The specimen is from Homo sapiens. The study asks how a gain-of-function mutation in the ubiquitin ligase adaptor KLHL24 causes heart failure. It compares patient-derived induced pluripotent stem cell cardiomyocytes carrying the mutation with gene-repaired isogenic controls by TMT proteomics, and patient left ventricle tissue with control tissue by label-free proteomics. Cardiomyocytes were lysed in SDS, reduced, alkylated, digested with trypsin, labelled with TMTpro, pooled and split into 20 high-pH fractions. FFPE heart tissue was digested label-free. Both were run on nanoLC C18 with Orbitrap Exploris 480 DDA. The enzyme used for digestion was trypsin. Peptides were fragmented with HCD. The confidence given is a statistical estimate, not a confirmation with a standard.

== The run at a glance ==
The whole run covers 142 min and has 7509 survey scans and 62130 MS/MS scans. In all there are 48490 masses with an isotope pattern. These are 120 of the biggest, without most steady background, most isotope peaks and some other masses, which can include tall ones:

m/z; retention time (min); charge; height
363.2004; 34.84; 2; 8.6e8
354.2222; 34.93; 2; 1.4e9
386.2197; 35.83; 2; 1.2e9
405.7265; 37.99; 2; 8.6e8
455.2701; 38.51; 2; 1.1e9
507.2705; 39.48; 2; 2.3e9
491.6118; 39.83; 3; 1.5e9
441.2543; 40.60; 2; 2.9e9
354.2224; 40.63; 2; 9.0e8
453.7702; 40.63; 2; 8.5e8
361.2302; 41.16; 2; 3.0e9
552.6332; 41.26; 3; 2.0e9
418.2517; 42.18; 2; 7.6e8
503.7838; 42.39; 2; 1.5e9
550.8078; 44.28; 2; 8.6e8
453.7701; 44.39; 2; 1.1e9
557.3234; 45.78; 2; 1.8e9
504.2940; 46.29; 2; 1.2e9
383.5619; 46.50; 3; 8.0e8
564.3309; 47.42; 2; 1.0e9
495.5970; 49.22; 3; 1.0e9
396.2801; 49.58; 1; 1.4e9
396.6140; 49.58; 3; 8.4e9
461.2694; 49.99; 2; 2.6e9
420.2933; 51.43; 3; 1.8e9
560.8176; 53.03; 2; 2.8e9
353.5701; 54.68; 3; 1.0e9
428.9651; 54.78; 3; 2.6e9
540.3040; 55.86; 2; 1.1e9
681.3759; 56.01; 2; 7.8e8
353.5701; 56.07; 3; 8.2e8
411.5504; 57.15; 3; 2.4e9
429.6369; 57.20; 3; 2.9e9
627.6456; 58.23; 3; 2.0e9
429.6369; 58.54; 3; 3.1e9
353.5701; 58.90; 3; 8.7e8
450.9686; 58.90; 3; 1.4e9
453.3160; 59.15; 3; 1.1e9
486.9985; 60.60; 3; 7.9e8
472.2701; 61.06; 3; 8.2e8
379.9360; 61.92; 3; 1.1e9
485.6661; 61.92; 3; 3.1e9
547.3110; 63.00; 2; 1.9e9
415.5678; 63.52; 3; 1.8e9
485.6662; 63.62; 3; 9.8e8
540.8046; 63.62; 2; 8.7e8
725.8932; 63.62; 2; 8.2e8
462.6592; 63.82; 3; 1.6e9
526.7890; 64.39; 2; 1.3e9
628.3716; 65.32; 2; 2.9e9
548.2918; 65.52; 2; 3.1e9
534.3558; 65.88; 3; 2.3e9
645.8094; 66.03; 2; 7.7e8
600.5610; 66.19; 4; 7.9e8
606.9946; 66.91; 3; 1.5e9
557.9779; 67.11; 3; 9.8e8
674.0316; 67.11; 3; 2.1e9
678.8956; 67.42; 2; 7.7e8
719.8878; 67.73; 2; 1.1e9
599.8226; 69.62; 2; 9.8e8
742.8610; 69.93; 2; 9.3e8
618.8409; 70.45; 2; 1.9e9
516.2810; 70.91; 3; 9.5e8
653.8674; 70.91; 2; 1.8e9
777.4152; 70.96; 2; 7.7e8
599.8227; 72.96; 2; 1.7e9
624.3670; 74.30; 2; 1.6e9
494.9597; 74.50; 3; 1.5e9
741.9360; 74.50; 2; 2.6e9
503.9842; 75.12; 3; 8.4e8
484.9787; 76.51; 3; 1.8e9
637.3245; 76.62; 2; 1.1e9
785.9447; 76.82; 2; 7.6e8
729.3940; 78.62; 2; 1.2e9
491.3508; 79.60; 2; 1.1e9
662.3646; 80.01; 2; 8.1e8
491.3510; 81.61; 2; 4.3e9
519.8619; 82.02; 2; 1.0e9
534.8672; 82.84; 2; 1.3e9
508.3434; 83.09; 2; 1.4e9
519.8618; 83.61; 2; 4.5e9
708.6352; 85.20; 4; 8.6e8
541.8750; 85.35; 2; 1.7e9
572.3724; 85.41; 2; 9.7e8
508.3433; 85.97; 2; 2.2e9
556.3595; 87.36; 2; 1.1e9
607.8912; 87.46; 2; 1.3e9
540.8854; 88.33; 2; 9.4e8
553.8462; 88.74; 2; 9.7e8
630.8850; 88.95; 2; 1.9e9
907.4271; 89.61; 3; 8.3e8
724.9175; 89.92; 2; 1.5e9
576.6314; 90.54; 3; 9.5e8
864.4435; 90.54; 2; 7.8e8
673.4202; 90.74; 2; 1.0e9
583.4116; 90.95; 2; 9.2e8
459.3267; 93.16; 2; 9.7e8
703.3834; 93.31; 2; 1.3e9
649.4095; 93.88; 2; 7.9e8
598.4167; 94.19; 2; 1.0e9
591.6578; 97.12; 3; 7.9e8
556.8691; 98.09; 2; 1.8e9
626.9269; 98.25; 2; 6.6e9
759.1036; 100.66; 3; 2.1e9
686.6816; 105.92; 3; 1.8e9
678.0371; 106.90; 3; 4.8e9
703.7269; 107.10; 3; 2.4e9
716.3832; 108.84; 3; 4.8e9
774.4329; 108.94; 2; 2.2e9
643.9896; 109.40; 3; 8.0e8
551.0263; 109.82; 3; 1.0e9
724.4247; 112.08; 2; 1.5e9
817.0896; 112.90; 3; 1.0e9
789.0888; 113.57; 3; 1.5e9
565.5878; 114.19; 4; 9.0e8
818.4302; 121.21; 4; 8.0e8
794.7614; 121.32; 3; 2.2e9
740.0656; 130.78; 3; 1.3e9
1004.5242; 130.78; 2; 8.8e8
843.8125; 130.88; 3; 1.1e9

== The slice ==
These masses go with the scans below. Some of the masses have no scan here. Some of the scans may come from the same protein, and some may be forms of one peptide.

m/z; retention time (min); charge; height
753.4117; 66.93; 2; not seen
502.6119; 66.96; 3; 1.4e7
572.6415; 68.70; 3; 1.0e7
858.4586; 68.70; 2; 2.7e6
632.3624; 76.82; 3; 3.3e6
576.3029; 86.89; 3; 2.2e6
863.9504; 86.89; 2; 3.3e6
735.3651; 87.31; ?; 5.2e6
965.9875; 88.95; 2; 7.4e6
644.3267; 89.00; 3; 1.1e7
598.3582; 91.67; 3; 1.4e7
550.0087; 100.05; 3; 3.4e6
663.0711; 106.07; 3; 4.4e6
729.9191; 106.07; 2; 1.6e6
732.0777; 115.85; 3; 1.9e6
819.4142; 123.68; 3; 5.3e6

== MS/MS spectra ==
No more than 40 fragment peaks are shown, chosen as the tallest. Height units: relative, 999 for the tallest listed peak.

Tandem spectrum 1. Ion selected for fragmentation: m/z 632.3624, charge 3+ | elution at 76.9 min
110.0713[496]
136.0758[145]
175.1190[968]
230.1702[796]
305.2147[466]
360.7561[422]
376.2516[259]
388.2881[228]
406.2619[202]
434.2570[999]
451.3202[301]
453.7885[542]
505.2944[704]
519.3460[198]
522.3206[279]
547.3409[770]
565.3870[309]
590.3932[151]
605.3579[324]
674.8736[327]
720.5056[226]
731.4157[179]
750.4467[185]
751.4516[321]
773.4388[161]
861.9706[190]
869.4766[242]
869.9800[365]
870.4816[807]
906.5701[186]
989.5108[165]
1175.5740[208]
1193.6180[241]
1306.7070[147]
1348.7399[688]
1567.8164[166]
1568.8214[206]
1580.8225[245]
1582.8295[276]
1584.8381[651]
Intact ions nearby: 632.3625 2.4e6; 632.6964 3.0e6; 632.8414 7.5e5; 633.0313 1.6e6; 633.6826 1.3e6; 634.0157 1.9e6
Peak labels: 434.26: b1; 175.12: y1; 547.34: b2; 1348.74: y9; 453.79: y5^2; 305.21: cleaved tag; 360.76: y3^2; 674.87: y9^2; 720.51: y3; 1175.57: b8; 406.26: a1; 519.35: a2; 906.57: y5; 731.42: y10^2; 989.51: b6; 773.44: b4; 590.39: y2-NH3
Proposed peptide: [TMTpro]-ELPETDADLK[TMTpro]R
Reliability: 99%

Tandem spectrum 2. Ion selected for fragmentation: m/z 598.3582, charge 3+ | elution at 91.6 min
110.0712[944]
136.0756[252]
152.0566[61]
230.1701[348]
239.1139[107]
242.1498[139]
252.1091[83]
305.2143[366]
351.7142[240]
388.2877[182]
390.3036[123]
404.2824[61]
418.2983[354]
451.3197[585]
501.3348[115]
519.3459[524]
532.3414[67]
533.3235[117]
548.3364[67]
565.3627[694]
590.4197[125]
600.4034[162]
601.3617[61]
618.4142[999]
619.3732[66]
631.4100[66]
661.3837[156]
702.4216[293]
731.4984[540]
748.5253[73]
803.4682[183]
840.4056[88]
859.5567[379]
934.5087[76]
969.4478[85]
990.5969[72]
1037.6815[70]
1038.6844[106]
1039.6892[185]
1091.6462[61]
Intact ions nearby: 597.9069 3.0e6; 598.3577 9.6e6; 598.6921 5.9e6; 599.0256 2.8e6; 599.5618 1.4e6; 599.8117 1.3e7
Peak labels: 618.41: b3; 110.07: imm H; 565.36: y2; 451.32: y1; 731.50: b4; 519.35: b2; 859.56: b5; 305.21: cleaved tag; 418.30: b1; 702.42: y3; 351.71: y3^2; 803.47: y4; 600.40: b3-H2O; 242.15: int(LQ); 590.42: a3; 390.30: a1; 501.33: b2-H2O; 239.11: int(TH); 252.11: int(HN); 934.51: y5; 990.60: b6; 548.34: y2-NH3; 1091.65: b7
Proposed peptide: [TMTpro]-LTVLQMTHNK[TMTpro]
Reliability: 99%

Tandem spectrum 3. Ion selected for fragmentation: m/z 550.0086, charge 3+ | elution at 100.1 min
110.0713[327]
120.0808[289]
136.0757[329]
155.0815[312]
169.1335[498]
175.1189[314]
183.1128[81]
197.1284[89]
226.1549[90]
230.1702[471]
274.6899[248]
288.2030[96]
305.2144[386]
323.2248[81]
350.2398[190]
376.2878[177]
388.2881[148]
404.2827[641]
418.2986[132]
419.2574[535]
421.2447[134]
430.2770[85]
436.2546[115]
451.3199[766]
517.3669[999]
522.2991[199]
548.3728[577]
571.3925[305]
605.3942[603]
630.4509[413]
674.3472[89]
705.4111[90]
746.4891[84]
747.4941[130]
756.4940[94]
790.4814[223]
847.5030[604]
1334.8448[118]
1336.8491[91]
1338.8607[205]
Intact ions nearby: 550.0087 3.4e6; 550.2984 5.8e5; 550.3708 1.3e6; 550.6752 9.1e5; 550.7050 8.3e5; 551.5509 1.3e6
Peak labels: 517.37: b2; 451.32: y1; 404.28: b1; 847.50: b5; 605.39: y3; 548.37: y2; 169.13: int(PV-CO); 630.45: b3; 305.21: cleaved tag; 155.08: int(GP); 274.69: y2^2; 790.48: b4; 376.29: a1; 197.13: int(PV)
Proposed peptide: [TMTpro]-VLLC[Carbamidomethyl]GPVGPK[TMTpro]
Reliability: 99%

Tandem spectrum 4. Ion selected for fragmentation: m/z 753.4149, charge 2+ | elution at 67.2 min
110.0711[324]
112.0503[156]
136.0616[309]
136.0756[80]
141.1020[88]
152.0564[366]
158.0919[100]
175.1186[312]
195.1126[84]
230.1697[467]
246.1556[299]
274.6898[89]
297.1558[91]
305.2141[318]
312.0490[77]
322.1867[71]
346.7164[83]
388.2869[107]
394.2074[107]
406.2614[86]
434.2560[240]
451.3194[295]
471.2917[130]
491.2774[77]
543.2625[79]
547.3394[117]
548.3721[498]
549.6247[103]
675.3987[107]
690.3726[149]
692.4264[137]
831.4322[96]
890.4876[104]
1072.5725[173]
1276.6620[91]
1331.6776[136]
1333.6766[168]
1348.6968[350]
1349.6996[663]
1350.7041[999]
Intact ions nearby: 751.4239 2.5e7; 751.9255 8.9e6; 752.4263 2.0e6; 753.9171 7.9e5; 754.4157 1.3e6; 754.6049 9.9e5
Peak labels: 305.21: cleaved tag; 175.12: y1; 246.16: y2; 434.26: b1; 1072.57: y9; 547.34: b2; 675.40: b3; 890.49: b5; 158.09: y1-NH3; 831.43: y7; 406.26: a1
Proposed peptide: [TMTpro]-ELQSQIQEAR
Reliability: 99%

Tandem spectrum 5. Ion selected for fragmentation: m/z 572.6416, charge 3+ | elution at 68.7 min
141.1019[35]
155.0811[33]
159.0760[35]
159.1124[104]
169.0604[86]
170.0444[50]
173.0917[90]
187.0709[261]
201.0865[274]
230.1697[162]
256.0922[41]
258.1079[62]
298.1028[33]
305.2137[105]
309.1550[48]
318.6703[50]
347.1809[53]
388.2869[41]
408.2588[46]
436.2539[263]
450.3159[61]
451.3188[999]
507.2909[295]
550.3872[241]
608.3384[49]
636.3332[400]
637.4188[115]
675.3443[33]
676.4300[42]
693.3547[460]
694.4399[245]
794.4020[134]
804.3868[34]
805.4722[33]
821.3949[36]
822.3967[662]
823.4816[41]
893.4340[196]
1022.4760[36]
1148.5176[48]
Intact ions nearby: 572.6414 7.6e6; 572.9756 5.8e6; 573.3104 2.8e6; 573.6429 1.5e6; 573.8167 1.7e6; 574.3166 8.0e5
Peak labels: 451.32: y1; 822.40: b5; 693.35: b4; 636.33: b3; 507.29: b2; 201.09: int(AE); 436.25: b1; 187.07: int(EG); 694.44: y4; 550.39: y2; 893.43: b6; 794.40: a5; 637.42: y3; 305.21: cleaved tag; 173.09: int(AE-CO); 169.06: int(EG-H2O); 258.11: int(AEG); 608.34: a3; 1148.52: b9-H2O; 408.26: a1; 676.43: y4-H2O; 823.48: y5; 1022.48: b7; 159.08: int(EG-CO); 804.39: b5-H2O; 805.47: y5-H2O; 675.34: b4-H2O
Proposed peptide: [TMTpro]-MAEGEAEGSVK[TMTpro]
Reliability: 99%

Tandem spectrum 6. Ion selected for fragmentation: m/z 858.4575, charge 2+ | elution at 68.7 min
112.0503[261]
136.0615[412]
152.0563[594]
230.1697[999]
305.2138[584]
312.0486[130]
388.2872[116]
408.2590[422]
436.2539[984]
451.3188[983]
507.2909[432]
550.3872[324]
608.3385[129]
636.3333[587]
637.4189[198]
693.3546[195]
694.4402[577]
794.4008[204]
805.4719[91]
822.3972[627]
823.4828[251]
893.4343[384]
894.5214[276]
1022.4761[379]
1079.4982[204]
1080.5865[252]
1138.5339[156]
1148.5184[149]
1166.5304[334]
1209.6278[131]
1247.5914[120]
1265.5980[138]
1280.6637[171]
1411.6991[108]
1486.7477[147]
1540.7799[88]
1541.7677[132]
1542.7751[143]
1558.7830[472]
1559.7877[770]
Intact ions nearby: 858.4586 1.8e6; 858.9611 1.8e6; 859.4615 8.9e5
The same neutral mass as scan 5, in a different charge state and at about the same time. The peaks in common include that scan's b5, b6, b7, y1, y2, y3, y4 and y5.
Peak labels: 436.25: b1; 451.32: y1; 822.40: b5; 636.33: b3; 305.21: cleaved tag; 694.44: y4; 507.29: b2; 408.26: a1; 893.43: b6; 1022.48: b7; 1166.53: b9; 550.39: y2; 894.52: y6; 1080.59: y8; 823.48: y5; 794.40: a5; 1079.50: b8; 637.42: y3; 693.35: b4; 1280.66: y10; 1138.53: a9; 1148.52: b9-H2O; 1265.60: b10; 1209.63: y9; 608.34: a3; 1247.59: b10-H2O; 805.47: y5-H2O
Proposed peptide: [TMTpro]-MAEGEAEGSVK[TMTpro]
Reliability: 99%

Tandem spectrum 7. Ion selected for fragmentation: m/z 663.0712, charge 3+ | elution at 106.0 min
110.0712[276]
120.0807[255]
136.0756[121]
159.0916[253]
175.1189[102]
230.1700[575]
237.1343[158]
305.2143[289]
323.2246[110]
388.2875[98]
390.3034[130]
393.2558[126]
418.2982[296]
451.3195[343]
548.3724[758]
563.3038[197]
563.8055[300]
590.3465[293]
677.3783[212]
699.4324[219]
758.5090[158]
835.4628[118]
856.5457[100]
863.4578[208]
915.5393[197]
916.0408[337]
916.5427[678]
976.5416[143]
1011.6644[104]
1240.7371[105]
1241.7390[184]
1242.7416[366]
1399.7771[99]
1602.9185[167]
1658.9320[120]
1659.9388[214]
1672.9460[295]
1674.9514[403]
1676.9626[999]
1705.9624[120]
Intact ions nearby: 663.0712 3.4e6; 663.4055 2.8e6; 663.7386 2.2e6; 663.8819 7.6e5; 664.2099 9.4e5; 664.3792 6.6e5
Peak labels: 548.37: y2; 451.32: y1; 418.30: b1; 590.35: b3; 305.21: cleaved tag; 159.09: imm W; 699.43: y9^2; 677.38: b4; 863.46: b5; 758.51: y4; 976.54: b6; 390.30: a1; 835.46: a5; 1011.66: y6
Proposed peptide: [TMTpro]-LGDSWLPRPIPK[TMTpro]
Reliability: 99%

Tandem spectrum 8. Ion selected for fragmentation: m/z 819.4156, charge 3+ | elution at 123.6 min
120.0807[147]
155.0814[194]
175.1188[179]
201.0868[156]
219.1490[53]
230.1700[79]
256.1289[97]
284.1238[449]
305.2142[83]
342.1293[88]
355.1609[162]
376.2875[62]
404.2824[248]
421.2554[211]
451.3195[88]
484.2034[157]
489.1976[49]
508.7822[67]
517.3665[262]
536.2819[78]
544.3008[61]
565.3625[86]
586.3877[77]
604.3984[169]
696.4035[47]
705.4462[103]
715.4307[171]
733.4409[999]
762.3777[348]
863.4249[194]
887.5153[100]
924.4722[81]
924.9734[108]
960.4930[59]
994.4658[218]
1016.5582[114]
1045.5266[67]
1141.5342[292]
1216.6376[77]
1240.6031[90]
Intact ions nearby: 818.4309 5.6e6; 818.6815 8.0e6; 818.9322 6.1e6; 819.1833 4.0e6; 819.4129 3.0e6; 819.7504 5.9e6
Peak labels: 733.44: b4; 284.12: int(EPG); 762.38: y6; 1141.53: y9; 517.37: b2; 404.28: b1; 994.47: y8; 421.26: y3; 863.42: y7; 155.08: int(PG); 175.12: y1; 715.43: b4-H2O; 604.40: b3; 355.16: int(PGEA); 484.20: int(PGEAE); 201.09: int(EA); 120.08: imm F; 1016.56: b7; 705.45: a4; 887.52: b6; 1240.60: y10; 342.13: int(PED); 305.21: cleaved tag; 536.28: y4; 1216.64: b9; 586.39: b3-H2O; 376.29: a1; 489.20: int(PEDF)
Proposed peptide: [TMTpro]-VISEPGEAEVFMTPEDFVR
Reliability: 99%

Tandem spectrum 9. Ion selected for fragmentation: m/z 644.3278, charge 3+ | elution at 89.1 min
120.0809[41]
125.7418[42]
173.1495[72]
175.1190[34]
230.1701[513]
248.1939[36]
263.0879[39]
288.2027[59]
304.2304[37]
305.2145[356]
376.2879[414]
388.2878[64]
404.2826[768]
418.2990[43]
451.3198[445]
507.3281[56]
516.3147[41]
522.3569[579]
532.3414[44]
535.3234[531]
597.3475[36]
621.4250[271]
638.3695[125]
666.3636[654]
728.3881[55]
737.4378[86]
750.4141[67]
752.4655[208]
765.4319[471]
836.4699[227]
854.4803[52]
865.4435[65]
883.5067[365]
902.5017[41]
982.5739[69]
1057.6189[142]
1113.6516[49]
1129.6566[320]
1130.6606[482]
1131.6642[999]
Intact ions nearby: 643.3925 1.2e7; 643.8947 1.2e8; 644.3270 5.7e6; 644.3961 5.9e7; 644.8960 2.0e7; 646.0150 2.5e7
Peak labels: 305.21: cleaved tag; 750.41: y6; 865.44: y7; 288.20: y2; 532.34: b2; 418.30: b1; 516.31: y4; 120.08: imm F; 175.12: y1
Proposed peptide: [TMTpro]-LNSSGSSEDSFVEIR
Reliability: 90%

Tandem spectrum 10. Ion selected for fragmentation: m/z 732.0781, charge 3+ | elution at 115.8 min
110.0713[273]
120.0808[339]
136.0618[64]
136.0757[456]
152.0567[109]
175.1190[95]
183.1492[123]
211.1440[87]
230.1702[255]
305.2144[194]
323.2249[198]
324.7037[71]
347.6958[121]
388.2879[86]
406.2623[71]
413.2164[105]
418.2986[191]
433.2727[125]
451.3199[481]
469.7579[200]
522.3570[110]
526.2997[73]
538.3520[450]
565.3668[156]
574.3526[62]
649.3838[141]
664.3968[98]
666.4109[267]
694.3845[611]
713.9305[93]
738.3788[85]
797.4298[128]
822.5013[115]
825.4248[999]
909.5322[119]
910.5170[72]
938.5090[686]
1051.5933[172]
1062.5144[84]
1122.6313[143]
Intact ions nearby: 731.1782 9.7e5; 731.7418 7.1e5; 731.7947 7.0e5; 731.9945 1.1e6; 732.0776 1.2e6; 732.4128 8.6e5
Peak labels: 825.42: b5; 938.51: b6; 694.38: b4; 451.32: y1; 136.08: imm Y; 538.35: y2; 120.08: imm F; 666.41: y3; 305.21: cleaved tag; 1051.59: b7; 1122.63: b8; 649.38: y3-NH3; 797.43: a5; 433.27: b1; 909.53: y6; 822.50: y5; 910.52: a6; 324.70: y3-H2O^2
Proposed peptide: [TMTpro]-QFGGMLLAYSGVQSK[TMTpro]
Reliability: 99%

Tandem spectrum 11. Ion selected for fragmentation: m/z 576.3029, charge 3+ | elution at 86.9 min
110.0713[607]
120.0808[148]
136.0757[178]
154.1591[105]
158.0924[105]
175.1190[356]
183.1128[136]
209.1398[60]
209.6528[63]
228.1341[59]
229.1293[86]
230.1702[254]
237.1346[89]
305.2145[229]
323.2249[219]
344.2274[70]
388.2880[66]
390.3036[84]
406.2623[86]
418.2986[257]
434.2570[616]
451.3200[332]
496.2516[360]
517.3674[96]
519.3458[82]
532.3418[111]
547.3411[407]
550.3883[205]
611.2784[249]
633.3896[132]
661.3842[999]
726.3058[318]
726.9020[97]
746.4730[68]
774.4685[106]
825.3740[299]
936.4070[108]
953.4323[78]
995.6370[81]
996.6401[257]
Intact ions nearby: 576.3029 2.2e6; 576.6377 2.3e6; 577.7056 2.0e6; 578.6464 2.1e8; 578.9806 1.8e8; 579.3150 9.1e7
Peak labels: 661.38: b3; 434.26: b1; 547.34: b2; 496.25: y4; 175.12: y1; 726.31: y6; 825.37: y7; 611.28: y5; 305.21: cleaved tag; 136.08: imm Y; 633.39: a3; 936.41: y8-NH3; 774.47: b4; 158.09: y1-NH3; 229.13: y2-NH3; 406.26: a1; 519.35: a2; 953.43: y8; 746.47: a4; 228.13: int(LN)
Proposed peptide: [TMTpro]-ELNIQVDDSYAR
Reliability: 99%

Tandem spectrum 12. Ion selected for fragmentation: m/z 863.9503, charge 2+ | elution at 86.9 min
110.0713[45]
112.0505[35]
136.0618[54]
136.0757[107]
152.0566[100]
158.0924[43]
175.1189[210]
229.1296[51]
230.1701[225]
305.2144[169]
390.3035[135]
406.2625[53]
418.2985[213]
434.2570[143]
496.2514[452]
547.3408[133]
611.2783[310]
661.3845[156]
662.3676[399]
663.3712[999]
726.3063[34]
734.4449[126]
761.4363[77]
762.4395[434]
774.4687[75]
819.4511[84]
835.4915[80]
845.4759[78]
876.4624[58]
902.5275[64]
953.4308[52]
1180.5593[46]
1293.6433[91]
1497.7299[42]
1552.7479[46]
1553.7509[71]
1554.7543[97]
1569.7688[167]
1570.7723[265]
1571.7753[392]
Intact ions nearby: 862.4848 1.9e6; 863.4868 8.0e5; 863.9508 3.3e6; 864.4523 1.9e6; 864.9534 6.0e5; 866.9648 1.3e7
The same neutral mass as scan 11, at another charge and at about the same time. Recurring here: that scan's b2, b3, b4, y1, y4, y5, y6 and y8.
Peak labels: 496.25: y4; 611.28: y5; 175.12: y1; 305.21: cleaved tag; 661.38: b3; 434.26: b1; 547.34: b2; 136.08: imm Y; 1293.64: y11; 774.47: b4; 902.53: b5; 406.26: a1; 953.43: y8; 229.13: y2-NH3; 1180.56: y10; 158.09: y1-NH3; 726.31: y6
Proposed peptide: [TMTpro]-ELNIQVDDSYAR
Reliability: 99%

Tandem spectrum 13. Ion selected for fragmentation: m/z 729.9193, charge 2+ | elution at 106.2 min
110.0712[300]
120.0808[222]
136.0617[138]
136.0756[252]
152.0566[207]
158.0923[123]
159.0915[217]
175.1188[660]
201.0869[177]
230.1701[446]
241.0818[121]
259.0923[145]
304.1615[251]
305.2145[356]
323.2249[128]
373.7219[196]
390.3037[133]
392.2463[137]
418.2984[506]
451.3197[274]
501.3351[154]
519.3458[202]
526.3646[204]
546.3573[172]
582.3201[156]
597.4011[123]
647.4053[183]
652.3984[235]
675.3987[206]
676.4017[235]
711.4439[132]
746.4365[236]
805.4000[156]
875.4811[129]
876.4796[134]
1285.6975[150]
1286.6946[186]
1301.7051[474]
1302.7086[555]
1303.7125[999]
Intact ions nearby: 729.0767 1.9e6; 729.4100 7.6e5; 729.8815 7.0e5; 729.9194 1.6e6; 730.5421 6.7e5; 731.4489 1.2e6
Peak labels: 175.12: y1; 305.21: cleaved tag; 652.40: b3; 676.40: y6; 120.08: imm F; 392.25: b1; 158.09: y1-NH3
Proposed peptide: [TMTpro]-SFIMSSTLIR
Reliability: 90%

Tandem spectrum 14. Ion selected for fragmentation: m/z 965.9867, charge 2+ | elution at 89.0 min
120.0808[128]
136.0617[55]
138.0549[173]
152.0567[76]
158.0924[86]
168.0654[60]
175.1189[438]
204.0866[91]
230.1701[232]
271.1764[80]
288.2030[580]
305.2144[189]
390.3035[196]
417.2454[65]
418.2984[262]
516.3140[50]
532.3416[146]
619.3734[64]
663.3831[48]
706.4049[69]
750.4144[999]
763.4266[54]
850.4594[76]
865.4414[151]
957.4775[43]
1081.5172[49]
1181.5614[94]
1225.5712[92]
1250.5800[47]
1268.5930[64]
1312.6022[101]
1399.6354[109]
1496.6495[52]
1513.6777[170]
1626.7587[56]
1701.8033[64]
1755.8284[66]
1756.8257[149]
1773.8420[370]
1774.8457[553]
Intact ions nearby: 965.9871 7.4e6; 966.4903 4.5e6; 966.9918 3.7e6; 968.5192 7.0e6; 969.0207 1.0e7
Same neutral mass as scan 9, in a different charge state and at about the same time. Recurring here: that scan's b1, b2, y1, y2, y4, y6 and y7.
Peak labels: 750.41: y6; 288.20: y2; 175.12: y1; 418.30: b1; 390.30: a1; 305.21: cleaved tag; 1513.68: y14; 865.44: y7; 532.34: b2; 120.08: imm F; 1399.64: y13; 1312.60: y12; 1181.56: b9; 1225.57: y11; 158.09: y1-NH3; 271.18: y2-NH3; 850.46: b6; 706.40: b4; 417.25: y3; 1268.59: b10; 619.37: b3; 1626.76: b13-NH3; 763.43: b5; 1496.65: y14-NH3; 516.31: y4; 1081.52: y9; 663.38: y5; 1250.58: b10-H2O; 957.48: precursor-NH3^2
Proposed peptide: [TMTpro]-LNSSGSSEDSFVEIR
Reliability: 99%

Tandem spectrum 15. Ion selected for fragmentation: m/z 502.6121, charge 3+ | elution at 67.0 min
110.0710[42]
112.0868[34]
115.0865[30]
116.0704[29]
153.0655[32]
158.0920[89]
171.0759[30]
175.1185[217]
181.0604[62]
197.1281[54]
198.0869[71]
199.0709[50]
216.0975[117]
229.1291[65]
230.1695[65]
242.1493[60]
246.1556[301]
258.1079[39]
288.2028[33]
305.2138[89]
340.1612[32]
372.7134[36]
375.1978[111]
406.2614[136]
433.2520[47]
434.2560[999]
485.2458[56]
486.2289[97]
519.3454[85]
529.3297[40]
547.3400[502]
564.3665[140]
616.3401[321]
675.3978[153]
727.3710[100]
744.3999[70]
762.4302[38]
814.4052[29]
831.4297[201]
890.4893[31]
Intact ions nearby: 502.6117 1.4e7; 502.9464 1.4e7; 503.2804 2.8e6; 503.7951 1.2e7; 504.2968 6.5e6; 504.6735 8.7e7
Same neutral mass as scan 4, in a different charge state and at about the same time. Recurring here: that scan's b1, b2, b3, b5, y1, y2 and y7.
Peak labels: 434.26: b1; 547.34: b2; 616.34: y5; 246.16: y2; 175.12: y1; 831.43: y7; 675.40: b3; 406.26: a1; 216.10: int(QS); 375.20: y3; 727.37: y6-NH3; 486.23: y4-NH3; 305.21: cleaved tag; 158.09: y1-NH3; 519.35: a2; 198.09: int(QS-H2O); 744.40: y6; 229.13: y2-NH3; 242.15: int(LQ); 485.25: y4-H2O; 529.33: b2-H2O; 258.11: int(QE); 762.43: b4; 112.09: imm R-NH3; 890.49: b5; 814.41: y7-NH3
Proposed peptide: [TMTpro]-ELQSQIQEAR
Reliability: 99%

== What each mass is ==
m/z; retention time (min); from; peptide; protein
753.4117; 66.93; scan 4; [TMTpro]-ELQSQIQEAR; DPM3
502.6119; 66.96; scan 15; [TMTpro]-ELQSQIQEAR; DPM3
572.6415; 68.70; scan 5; [TMTpro]-MAEGEAEGSVK[TMTpro]; OPTN
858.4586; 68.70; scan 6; [TMTpro]-MAEGEAEGSVK[TMTpro]; OPTN
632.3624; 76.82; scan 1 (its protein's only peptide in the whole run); [TMTpro]-ELPETDADLK[TMTpro]R; Putative histone PARylation factor 1-like (A8MVJ9) (or a close relative) (rests on one peptide)
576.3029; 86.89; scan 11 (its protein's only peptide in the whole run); [TMTpro]-ELNIQVDDSYAR; PLCD1 (rests on one peptide)
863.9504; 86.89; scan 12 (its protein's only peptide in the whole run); [TMTpro]-ELNIQVDDSYAR; PLCD1 (rests on one peptide)
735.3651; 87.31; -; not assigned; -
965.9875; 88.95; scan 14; [TMTpro]-LNSSGSSEDSFVEIR; OPTN
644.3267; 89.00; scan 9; [TMTpro]-LNSSGSSEDSFVEIR; OPTN
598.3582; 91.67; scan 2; [TMTpro]-LTVLQMTHNK[TMTpro]; OPTN
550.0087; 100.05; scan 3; [TMTpro]-VLLC[Carbamidomethyl]GPVGPK[TMTpro]; ADPGK
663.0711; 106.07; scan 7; [TMTpro]-LGDSWLPRPIPK[TMTpro]; CBL
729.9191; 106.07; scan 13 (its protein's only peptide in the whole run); [TMTpro]-SFIMSSTLIR; ZNF629 (rests on one peptide)
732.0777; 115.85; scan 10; [TMTpro]-QFGGMLLAYSGVQSK[TMTpro]; MICU1
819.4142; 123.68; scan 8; [TMTpro]-VISEPGEAEVFMTPEDFVR; MICU1

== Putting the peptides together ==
- Scans 2, 5, 6, 9 and 14: 3 peptides of Optineurin (OPTN, Q96CV9). These scans cover residues 168-193 and 386-395 of its 577 residues.
- Scans 8 and 10: 2 peptides of Calcium uptake protein 1, mitochondrial (MICU1, Q9BPX6). These scans cover residues 136-154 and 326-340 of its 476 residues.